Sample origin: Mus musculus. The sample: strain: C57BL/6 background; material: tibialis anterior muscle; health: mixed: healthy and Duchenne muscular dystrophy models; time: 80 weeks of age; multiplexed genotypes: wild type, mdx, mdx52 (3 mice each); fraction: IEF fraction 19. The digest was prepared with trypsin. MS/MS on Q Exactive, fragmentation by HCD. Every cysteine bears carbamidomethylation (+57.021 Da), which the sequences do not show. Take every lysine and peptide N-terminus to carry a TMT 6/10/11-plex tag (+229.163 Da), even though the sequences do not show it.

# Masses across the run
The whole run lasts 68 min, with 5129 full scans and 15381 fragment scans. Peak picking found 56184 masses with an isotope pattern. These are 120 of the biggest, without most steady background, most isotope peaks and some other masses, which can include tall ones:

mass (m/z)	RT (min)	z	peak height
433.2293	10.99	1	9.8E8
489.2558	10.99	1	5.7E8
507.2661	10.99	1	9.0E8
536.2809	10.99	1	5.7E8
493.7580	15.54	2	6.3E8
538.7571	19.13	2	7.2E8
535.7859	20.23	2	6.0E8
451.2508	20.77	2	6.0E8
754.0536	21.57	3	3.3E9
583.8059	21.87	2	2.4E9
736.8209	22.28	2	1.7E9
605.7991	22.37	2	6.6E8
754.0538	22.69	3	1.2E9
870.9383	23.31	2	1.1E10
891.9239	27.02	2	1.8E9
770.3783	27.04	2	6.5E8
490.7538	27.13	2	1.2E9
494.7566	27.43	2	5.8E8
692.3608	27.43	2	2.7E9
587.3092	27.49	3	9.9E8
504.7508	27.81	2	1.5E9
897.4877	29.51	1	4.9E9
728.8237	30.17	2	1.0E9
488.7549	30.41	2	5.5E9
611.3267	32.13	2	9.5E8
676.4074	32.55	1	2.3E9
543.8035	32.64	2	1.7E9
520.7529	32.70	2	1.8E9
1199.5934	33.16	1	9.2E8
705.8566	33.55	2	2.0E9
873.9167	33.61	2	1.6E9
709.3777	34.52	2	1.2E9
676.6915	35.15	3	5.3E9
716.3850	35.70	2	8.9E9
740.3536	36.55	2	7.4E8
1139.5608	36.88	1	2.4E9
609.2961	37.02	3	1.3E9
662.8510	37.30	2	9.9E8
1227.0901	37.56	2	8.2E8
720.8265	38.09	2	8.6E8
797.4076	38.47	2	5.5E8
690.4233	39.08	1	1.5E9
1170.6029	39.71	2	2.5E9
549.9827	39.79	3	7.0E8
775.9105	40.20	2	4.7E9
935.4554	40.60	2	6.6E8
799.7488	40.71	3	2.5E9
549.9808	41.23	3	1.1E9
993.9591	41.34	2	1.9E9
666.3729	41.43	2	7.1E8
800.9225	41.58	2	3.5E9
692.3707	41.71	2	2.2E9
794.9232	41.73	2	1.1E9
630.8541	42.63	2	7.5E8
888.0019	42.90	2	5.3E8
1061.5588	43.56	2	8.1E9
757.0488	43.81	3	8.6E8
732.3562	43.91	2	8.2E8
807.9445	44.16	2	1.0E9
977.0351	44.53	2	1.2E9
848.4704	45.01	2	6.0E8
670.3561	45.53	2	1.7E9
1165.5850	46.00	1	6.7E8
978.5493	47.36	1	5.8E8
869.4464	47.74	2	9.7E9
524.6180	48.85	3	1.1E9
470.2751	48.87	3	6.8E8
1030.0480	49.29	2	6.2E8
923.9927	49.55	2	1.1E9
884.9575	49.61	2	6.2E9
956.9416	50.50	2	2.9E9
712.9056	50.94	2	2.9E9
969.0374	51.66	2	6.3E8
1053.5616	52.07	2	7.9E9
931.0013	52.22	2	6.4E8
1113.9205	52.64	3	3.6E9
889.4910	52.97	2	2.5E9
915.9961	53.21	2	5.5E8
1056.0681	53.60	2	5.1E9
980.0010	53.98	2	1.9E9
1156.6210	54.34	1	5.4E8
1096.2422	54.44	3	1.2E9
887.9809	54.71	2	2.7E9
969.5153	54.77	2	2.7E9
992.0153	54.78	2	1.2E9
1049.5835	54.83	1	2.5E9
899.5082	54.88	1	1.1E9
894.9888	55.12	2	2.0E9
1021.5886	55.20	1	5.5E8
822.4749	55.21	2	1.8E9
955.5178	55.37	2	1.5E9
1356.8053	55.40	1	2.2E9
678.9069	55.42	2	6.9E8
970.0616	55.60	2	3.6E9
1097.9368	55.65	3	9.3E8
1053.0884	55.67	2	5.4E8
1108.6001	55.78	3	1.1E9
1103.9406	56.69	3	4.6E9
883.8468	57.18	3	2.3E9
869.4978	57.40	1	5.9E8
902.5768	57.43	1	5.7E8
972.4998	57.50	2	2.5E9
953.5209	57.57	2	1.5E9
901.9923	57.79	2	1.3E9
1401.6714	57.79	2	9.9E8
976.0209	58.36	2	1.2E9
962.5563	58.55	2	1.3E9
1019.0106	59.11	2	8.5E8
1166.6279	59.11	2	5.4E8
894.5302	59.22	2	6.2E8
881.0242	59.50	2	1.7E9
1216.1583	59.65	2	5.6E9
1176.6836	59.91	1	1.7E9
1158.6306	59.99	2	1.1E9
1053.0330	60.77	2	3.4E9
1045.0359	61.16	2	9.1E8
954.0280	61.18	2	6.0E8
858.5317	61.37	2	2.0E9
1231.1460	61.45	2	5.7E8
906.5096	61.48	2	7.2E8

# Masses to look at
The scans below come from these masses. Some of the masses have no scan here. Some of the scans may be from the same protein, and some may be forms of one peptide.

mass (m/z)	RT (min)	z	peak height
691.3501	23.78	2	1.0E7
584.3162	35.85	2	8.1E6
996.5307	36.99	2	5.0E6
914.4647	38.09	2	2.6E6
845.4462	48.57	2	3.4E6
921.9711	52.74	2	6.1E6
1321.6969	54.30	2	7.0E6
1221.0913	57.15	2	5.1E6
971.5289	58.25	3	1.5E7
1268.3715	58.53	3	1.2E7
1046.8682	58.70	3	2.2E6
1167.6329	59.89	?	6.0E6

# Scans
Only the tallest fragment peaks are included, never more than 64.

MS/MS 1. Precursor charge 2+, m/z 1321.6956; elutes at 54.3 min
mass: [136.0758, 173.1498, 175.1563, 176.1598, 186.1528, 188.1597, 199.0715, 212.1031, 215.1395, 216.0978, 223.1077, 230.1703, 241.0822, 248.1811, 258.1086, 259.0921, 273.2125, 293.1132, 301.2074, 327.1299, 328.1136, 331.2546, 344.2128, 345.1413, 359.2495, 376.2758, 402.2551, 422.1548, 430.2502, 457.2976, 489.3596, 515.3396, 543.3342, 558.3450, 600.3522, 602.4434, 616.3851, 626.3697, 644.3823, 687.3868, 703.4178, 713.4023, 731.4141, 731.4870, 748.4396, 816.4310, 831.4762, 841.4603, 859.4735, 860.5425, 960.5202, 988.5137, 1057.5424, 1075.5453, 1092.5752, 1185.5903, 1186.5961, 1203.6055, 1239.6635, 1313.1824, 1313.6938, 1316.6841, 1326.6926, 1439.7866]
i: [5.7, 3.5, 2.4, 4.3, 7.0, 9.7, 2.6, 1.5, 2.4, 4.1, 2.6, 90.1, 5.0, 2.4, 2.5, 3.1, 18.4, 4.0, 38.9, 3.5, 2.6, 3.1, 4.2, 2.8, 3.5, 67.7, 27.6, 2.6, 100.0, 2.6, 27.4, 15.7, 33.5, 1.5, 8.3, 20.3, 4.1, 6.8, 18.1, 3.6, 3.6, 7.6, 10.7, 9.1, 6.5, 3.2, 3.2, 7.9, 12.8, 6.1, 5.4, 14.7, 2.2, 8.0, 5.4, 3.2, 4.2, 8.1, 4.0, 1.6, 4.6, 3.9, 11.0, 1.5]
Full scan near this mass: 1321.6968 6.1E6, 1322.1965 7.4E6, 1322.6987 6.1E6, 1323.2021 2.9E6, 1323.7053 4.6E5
Matched peaks:
mz,ion
376.2758,y1
489.3596,y2
602.4434,y3
731.4870,y4
1239.6635,y8
1326.6926,y9
1439.7866,y10
301.2074,b1
430.2502,b2
543.3342,b3
644.3823,b4
731.4141,b5
859.4735,b6
988.5137,b7
1075.5453,b8
1203.6055,b9
1316.6841,b10
359.2495,y1-NH3
626.3697,b4-H2O
713.4023,b5-H2O
841.4603,b6-H2O
1057.5424,b8-H2O
1185.5903,b9-H2O
273.2125,a1
402.2551,a2
515.3396,a3
616.3851,a4
703.4178,a5
831.4762,a6
960.5202,a7
1313.1824,precursor-NH3++
215.1395,internal-IT
216.0978,internal-SQ
241.0822,internal-EE-H2O
258.1086,internal-QE
259.0921,internal-EE
293.1132,internal-YE
327.1299,internal-SQE-H2O
345.1413,internal-SQE
422.1548,internal-YEE
136.0758,imm. Y
230.1703,cleaved tag
1186.5961,b9-H2O isotope
1313.6938,precursor-NH3++ isotope
Peptide: AEITSQESQISSYEEELLK
Match confidence: high
Next best: none found
Source protein: Epidermal growth factor receptor substrate 15 (Eps15, P42567)

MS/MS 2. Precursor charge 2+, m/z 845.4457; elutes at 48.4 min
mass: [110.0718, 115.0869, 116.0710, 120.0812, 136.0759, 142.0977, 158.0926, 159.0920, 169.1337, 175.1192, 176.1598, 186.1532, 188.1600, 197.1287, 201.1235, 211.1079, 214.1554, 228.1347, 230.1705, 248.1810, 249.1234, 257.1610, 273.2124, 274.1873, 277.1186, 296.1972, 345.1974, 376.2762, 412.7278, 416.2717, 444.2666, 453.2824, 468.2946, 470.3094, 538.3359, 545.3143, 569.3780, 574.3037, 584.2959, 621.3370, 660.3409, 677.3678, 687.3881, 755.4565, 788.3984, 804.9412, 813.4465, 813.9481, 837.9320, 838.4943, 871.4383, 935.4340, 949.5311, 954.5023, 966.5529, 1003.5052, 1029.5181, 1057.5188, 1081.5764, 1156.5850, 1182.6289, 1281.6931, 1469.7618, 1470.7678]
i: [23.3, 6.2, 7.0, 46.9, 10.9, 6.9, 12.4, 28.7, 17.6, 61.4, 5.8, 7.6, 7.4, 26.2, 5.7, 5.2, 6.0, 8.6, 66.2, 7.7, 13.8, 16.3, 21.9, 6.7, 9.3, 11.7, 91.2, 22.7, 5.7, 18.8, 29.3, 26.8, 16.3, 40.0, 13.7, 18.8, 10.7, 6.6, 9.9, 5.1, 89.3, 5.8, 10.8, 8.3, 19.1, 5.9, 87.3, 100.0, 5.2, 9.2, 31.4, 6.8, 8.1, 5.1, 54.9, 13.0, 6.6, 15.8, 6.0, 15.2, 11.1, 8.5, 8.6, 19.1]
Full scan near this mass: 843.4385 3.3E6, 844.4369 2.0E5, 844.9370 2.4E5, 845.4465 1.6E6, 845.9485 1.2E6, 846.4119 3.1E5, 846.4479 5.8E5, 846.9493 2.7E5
Matched peaks:
mz,ion
175.1192,y1
274.1873,y2
470.3094,y4
569.3780,y5
755.4565,y6
345.1974,b1
444.2666,b2
545.3143,b3
660.3409,b4
788.3984,b5
935.4340,b6
158.0926,y1-NH3
257.1610,y2-NH3
453.2824,y4-NH3
838.4943,y7-CH4SO
966.5529,y8-CH4SO
1081.5764,y9-CH4SO
1182.6289,y10-CH4SO
1281.6931,y11-CH4SO
871.4383,b6-CH4SO
1057.5188,b7-CH4SO
1156.5850,b8-CH4SO
416.2717,a2
813.4465,precursor-CH4SO++
296.1972,internal-VPV
159.0920,imm. W
230.1705,cleaved tag
813.9481,precursor-CH4SO++ isotope
Peptide: DVTDQM[Oxidation]WVPVVR
Match confidence: high
Next best: none found
Source protein: Phosphoglycerate mutase 2 (Pgam2, O70250)

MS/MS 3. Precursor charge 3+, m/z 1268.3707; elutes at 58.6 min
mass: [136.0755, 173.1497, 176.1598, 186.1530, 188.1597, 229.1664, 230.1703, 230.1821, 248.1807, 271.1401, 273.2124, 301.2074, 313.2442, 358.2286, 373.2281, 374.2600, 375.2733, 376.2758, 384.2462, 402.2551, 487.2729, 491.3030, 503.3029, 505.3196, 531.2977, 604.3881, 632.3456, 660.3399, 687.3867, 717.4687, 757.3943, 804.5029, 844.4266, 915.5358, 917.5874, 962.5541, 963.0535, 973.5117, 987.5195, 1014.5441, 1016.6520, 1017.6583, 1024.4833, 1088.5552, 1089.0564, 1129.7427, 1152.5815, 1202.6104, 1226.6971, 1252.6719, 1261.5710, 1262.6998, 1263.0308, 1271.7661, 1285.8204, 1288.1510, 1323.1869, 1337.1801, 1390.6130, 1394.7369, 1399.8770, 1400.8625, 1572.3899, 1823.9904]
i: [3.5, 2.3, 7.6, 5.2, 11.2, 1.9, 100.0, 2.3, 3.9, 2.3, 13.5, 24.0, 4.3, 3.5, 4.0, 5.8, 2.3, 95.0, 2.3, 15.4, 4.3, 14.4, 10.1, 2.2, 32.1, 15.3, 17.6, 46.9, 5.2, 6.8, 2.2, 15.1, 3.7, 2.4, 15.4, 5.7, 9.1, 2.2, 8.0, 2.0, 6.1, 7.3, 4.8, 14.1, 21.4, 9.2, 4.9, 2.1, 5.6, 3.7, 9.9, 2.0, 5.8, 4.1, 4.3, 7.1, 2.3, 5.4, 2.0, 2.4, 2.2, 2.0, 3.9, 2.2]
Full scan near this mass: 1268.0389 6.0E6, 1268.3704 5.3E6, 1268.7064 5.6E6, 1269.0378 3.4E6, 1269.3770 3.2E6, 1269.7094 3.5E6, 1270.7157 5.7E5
Matched peaks:
mz,ion
376.2758,y1
491.3030,y2
604.3881,y3
717.4687,y4
804.5029,y5
917.5874,y6
1016.6520,y7
1129.7427,y8
1285.8204,y10
1399.8770,y11
301.2074,b1
402.2551,b2
531.2977,b3
660.3399,b4
757.3943,b5
844.4266,b6
1261.5710,b11
1390.6130,b12
987.5195,b15++
1088.5552,b17++
1152.5815,b18++
1337.1801,b22++
384.2462,b2-H2O
273.2124,a1
374.2600,a2
503.3029,a3
632.3456,a4
271.1401,internal-VNG
230.1703,cleaved tag
1017.6583,y7 isotope
1089.0564,b17++ isotope
Peptide: ATEEPSGTGSDELIKSDQVNGVLVLSLLDK as its M+1 isotope
Match confidence: medium
Next best: ATEEPSGTGSDELIKSDQVN[Deamidated]GVLVLSLLDK (very low)
Source protein: Caveolae-associated protein 1 (Cavin1, O54724)

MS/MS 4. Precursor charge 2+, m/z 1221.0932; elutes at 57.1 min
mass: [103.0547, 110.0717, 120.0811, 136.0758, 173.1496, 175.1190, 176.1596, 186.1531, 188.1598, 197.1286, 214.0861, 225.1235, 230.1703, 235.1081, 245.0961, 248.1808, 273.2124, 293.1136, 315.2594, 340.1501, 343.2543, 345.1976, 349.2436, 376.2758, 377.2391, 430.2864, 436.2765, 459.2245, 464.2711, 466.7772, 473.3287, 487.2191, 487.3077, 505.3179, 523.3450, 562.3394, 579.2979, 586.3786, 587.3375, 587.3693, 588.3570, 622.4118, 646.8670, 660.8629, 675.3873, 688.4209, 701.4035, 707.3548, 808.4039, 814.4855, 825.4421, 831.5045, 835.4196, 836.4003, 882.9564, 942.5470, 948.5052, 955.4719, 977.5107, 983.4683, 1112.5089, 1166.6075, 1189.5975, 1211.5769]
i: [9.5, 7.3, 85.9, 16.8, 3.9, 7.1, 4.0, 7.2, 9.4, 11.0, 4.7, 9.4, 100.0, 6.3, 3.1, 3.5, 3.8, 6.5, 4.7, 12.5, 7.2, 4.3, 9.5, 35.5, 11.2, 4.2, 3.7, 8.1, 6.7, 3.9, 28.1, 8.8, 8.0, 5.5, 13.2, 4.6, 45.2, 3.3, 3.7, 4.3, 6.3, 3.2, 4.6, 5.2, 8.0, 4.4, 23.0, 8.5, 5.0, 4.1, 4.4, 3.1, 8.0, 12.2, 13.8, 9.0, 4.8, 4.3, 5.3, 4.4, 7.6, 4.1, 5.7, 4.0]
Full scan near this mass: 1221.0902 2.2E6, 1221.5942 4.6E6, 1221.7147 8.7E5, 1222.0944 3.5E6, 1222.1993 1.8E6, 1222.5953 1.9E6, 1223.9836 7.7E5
Matched peaks:
mz,ion
376.2758,y1
505.3179,y2
377.2391,b1
464.2711,b2
579.2979,b3
707.3548,b4
836.4003,b5
983.4683,b6
1112.5089,b7
1211.5769,b8
487.3077,y2-H2O
588.3570,y3-CH4SO
675.3873,y4-CH4SO
835.4196,y5-CH4SO
948.5052,y6-CH4SO
1166.6075,y8-CH4SO
349.2436,a1
436.2765,a2
808.4039,a5
955.4719,a6
120.0811,imm. F
230.1703,cleaved tag
Peptide: FSDQEFEVAFLCSM[Oxidation]EK
Match confidence: high
Next best: none found
Source protein: GDP-Man:Man(3)GlcNAc(2)-PP-Dol alpha-1,2-mannosyltransferase (Alg11, Q3TZM9)

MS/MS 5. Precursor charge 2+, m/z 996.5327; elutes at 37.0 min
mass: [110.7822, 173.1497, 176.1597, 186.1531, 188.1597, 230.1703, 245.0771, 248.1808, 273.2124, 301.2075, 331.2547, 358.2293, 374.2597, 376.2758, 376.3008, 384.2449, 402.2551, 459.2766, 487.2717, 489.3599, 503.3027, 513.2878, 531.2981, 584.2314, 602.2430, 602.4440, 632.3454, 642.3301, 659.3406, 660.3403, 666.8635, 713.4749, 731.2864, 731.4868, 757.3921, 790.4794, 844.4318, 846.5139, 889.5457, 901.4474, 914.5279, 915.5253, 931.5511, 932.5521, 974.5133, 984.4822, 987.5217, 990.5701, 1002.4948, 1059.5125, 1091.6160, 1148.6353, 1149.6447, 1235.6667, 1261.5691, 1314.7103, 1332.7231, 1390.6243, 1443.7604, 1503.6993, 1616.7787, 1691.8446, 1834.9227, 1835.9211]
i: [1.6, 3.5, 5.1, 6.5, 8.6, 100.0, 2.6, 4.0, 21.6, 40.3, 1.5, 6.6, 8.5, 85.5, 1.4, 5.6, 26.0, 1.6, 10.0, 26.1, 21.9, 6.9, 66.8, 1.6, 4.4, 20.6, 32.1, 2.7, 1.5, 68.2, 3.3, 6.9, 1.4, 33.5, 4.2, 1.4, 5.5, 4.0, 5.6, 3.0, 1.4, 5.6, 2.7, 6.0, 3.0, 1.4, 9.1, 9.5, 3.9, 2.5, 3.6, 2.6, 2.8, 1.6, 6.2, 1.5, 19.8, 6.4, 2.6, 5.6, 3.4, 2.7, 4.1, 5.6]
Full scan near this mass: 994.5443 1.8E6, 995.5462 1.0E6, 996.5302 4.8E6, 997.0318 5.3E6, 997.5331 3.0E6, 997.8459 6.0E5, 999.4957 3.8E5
Matched peaks:
mz,ion
376.2758,y1
489.3599,y2
602.4440,y3
731.4868,y4
846.5139,y5
990.5701,y7
1091.6160,y8
1148.6353,y9
1235.6667,y10
1332.7231,y11
666.8635,y11++
1691.8446,y14
301.2075,b1
402.2551,b2
531.2981,b3
660.3403,b4
757.3921,b5
844.4318,b6
901.4474,b7
1002.4948,b8
1059.5125,b9
1261.5691,b11
1390.6243,b12
1503.6993,b13
1616.7787,b14
713.4749,y4-H2O
487.2717,y7-NH3++
1314.7103,y11-H2O
1443.7604,y12-H2O
384.2449,b2-H2O
513.2878,b3-H2O
642.3301,b4-H2O
984.4822,b8-H2O
273.2124,a1
374.2597,a2
503.3027,a3
632.3454,a4
987.5217,precursor-H2O++
245.0771,internal-DE
230.1703,cleaved tag
1149.6447,y9 isotope
Peptide: ATEEPSGTGSDELIK
Match confidence: high
Next best: none found
Source protein: Caveolae-associated protein 1 (Cavin1, O54724)

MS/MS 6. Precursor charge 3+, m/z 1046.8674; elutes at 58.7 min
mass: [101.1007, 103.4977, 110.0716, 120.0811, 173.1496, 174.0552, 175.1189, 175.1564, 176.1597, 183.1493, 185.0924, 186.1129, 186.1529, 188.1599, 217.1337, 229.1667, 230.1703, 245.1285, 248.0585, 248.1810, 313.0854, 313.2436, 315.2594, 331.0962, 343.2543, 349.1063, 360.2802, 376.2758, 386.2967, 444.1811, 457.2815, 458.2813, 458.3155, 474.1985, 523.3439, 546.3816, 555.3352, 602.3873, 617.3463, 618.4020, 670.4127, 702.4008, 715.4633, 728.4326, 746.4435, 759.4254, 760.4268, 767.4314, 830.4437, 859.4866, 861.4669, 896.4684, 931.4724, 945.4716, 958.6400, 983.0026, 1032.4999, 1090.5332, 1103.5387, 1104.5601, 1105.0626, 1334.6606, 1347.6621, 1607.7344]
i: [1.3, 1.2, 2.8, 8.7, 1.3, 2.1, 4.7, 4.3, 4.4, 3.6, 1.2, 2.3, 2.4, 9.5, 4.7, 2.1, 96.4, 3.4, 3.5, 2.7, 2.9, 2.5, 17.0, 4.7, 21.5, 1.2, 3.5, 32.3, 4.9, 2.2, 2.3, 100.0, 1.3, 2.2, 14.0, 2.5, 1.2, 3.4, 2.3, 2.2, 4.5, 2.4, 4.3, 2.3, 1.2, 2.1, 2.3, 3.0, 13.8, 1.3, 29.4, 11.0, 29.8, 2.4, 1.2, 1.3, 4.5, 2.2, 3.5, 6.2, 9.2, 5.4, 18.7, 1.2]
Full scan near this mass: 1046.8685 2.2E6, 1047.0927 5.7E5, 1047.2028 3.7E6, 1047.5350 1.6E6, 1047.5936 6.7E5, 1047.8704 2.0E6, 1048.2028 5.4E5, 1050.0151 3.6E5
Matched peaks:
mz,ion
376.2758,y1
523.3439,y2
670.4127,y3
830.4437,y4
945.4716,y5
1032.4999,y6
1103.5387,y7
1347.6621,y9
1104.5601,y15++
343.2543,b1
458.2813,b2
555.3352,b3
702.4008,b4
759.4254,b5
931.4724,b7
896.4684,b13++
315.2594,a1
217.1337,internal-PF-CO
245.1285,internal-PF
474.1985,internal-PFGGD
602.3873,internal-PFK
617.3463,internal-KGSD
746.4435,internal-PFKGS
861.4669,internal-PFKGSD
120.0811,imm. F
230.1703,cleaved tag
1105.0626,y15++ isotope
Peptide: IDPFGGDPFKGSDPFASDCFFK
Match confidence: high
Next best: none found
Source protein: Epidermal growth factor receptor substrate 15 (Eps15, P42567)

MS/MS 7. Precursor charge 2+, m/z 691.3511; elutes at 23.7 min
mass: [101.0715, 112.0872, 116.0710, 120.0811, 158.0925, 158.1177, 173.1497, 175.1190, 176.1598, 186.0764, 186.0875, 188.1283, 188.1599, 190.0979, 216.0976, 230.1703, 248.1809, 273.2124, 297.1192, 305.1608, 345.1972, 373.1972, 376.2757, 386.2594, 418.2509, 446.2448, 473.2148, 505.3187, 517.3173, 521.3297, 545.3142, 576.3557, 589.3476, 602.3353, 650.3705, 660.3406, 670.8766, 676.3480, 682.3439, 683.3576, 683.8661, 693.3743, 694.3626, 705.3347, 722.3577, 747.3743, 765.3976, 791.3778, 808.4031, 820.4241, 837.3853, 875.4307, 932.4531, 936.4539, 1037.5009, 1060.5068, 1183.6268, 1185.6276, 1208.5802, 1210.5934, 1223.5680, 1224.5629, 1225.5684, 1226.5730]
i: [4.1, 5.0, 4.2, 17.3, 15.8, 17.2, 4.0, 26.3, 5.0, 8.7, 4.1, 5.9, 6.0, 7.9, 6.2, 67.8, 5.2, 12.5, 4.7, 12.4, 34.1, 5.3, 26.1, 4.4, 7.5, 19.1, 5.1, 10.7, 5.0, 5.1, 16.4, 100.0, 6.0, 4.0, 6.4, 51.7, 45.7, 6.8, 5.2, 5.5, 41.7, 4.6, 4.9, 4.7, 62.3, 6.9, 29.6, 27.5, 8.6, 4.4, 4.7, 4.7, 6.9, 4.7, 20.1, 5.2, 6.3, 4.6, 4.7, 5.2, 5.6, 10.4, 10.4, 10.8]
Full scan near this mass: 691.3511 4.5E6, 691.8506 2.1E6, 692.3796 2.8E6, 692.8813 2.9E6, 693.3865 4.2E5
Matched peaks:
mz,ion
175.1190,y1
722.3577,y6
837.3853,y7
936.4539,y8
1037.5009,y9
345.1972,b1
446.2448,b2
545.3142,b3
660.3406,b4
747.3743,b5
875.4307,b6
932.4531,b7
1060.5068,b8
158.0925,y1-NH3
305.1608,y2-NH3
705.3347,y6-NH3
418.2509,a2
517.3173,a3
682.3439,precursor-H2O++
101.0715,imm. Q
112.0872,imm. R-NH3
120.0811,imm. F
230.1703,cleaved tag
Peptide: DTVDSQGQFR
Match confidence: high
Next best: none found
Source protein: Dynein axonemal assembly factor 5 (Dnaaf5, B9EJR8)

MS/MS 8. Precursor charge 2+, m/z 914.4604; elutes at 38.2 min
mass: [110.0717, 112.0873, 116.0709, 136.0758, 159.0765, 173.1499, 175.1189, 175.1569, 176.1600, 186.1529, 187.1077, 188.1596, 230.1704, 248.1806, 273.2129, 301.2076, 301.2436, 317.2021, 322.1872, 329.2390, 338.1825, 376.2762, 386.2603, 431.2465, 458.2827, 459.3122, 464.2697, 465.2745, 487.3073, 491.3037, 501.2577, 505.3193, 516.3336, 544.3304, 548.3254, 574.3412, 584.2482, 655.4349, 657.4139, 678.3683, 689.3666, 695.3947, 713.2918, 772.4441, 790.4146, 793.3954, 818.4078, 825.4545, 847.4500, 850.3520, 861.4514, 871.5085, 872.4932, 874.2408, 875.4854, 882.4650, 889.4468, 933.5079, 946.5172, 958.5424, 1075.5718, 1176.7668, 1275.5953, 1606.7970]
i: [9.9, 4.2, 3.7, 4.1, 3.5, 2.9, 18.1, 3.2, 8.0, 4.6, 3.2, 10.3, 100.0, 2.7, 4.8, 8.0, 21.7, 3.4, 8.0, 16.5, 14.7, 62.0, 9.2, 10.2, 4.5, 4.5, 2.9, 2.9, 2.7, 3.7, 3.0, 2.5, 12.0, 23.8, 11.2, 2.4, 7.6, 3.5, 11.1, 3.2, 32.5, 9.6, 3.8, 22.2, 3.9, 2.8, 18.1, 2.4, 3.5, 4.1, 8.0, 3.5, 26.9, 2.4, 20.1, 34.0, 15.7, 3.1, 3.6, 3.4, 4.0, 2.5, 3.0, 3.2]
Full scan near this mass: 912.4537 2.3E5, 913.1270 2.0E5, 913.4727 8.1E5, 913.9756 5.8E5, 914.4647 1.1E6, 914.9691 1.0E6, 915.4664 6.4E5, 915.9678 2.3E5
Matched peaks:
mz,ion
376.2762,y1
491.3037,y2
548.3254,y3
695.3947,y4
329.2390,b1
386.2603,b2
487.3073,b3
574.3412,b4
689.3666,b5
818.4078,b6
889.4468,b7
678.3683,y4-NH3
875.4854,y6-CH4SO
946.5172,y7-CH4SO
301.2436,a1
459.3122,a3
790.4146,a6
861.4514,a7
882.4650,precursor-CH4SO++
230.1704,cleaved tag
Peptide: VGTSDEAPM[Oxidation]FGDK
Match confidence: high
Next best: none found
Source protein: Peptidyl-prolyl cis-trans isomerase FKBP5 (Fkbp5, Q64378)

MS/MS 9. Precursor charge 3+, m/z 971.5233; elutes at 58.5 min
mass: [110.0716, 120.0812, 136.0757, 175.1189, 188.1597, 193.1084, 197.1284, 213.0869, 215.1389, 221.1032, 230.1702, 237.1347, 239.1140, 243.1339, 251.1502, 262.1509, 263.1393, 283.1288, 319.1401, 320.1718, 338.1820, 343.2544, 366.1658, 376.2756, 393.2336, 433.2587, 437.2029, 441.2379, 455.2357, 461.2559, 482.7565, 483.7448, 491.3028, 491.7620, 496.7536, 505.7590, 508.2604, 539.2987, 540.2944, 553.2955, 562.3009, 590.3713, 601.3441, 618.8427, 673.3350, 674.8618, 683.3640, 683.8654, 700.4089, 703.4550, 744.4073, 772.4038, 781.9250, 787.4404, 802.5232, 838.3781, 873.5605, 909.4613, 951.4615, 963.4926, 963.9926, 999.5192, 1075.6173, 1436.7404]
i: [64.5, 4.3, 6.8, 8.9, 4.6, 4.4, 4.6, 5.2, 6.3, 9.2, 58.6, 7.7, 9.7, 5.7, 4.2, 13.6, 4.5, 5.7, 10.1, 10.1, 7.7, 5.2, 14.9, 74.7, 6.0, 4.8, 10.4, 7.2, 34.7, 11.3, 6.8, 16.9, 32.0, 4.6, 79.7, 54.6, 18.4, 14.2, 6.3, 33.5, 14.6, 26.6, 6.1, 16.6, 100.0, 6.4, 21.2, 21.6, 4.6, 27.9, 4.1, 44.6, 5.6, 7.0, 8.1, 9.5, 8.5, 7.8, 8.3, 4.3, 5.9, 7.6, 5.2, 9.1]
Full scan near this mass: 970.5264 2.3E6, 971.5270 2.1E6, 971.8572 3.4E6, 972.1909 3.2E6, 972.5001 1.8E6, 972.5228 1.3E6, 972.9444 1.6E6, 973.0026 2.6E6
Matched peaks:
mz,ion
376.2756,y1
491.3028,y2
590.3713,y3
703.4550,y4
802.5232,y5
873.5605,y6
1075.6173,y8
461.2559,b3
673.3350,b5
772.4038,b6
909.4613,b7
455.2357,b7++
505.7590,b8++
562.3009,b9++
618.8427,b10++
683.3640,b11++
540.2944,b4-H2O
496.7536,b8-H2O++
553.2955,b9-H2O++
433.2587,a3
744.4073,a6
197.1284,internal-TL-H2O
213.0869,internal-PD
215.1389,internal-TL
221.1032,internal-HT-H2O
237.1347,internal-VH
239.1140,internal-HT
243.1339,internal-LE
320.1718,internal-VHT-H2O
338.1820,internal-VHT
110.0716,imm. H
230.1702,cleaved tag
683.8654,b11++ isotope
Peptide: GSSPDVHTLLEITEESDAVLVDK
Match confidence: high
Next best: none found
Source protein: Caveolae-associated protein 1 (Cavin1, O54724)

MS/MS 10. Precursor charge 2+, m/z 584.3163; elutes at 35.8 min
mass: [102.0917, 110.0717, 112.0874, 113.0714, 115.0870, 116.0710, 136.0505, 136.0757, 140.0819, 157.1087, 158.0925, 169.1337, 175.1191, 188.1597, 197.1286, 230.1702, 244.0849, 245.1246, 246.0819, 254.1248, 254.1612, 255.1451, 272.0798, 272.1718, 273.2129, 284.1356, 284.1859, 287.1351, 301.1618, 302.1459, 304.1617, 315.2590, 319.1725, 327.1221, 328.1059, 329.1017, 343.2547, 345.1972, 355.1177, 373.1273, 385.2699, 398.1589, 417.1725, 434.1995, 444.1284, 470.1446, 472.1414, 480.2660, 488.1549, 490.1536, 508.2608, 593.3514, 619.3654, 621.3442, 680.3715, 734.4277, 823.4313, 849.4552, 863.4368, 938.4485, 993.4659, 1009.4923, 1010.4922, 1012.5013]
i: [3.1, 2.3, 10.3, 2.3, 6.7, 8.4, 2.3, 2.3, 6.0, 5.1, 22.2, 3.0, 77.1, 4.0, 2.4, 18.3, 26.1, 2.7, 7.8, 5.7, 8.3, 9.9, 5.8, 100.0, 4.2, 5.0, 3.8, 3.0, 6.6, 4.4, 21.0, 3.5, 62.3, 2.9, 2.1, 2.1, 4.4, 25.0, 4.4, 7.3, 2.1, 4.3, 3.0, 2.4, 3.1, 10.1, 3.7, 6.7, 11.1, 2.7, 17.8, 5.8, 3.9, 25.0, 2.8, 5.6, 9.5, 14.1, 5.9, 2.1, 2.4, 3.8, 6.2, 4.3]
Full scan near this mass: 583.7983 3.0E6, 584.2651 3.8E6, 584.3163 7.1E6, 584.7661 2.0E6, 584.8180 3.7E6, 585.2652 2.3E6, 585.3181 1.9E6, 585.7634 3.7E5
Matched peaks:
mz,ion
175.1191,y1
319.1725,y3
434.1995,y4
823.4313,y7
345.1972,b1
508.2608,b2
621.3442,b3
734.4277,b4
849.4552,b5
157.1087,y1-H2O
158.0925,y1-NH3
245.1246,y2-NH3
301.1618,y3-H2O
302.1459,y3-NH3
417.1725,y4-NH3
480.2660,a2
593.3514,a3
112.0874,imm. R-NH3
136.0757,imm. Y
230.1702,cleaved tag
Peptide: DYLIDGSR
Match confidence: high
Next best: none found
Source protein: Vinculin (Vcl, Q64727)

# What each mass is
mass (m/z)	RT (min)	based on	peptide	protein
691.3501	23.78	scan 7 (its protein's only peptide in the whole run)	DTVDSQGQFR	Dnaaf5 (rests on one peptide)
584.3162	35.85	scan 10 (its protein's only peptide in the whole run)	DYLIDGSR	Vcl (rests on one peptide)
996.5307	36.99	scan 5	ATEEPSGTGSDELIK	Cavin1
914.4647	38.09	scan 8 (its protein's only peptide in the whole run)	VGTSDEAPM[Oxidation]FGDK	Fkbp5 (rests on one peptide)
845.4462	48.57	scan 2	DVTDQM[Oxidation]WVPVVR	Pgam2
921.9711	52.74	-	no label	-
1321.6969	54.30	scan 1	AEITSQESQISSYEEELLK	Eps15
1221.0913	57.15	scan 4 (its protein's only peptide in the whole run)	FSDQEFEVAFLCSM[Oxidation]EK	Alg11 (rests on one peptide)
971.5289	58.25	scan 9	GSSPDVHTLLEITEESDAVLVDK	Cavin1
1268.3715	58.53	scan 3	ATEEPSGTGSDELIKSDQVNGVLVLSLLDK as its M+1 isotope (modification uncertain)	Cavin1
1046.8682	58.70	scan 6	IDPFGGDPFKGSDPFASDCFFK	Eps15
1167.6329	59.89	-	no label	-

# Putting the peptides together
- Scans 1 and 6: 2 peptides of Epidermal growth factor receptor substrate 15 (Eps15, P42567). These scans cover residues 431-449 and 639-660 of its 897 residues.
- Scans 3, 5 and 9: 3 peptides of Caveolae-associated protein 1 (Cavin1, O54724). These scans cover residues 33-62 and 366-388 of its 392 residues.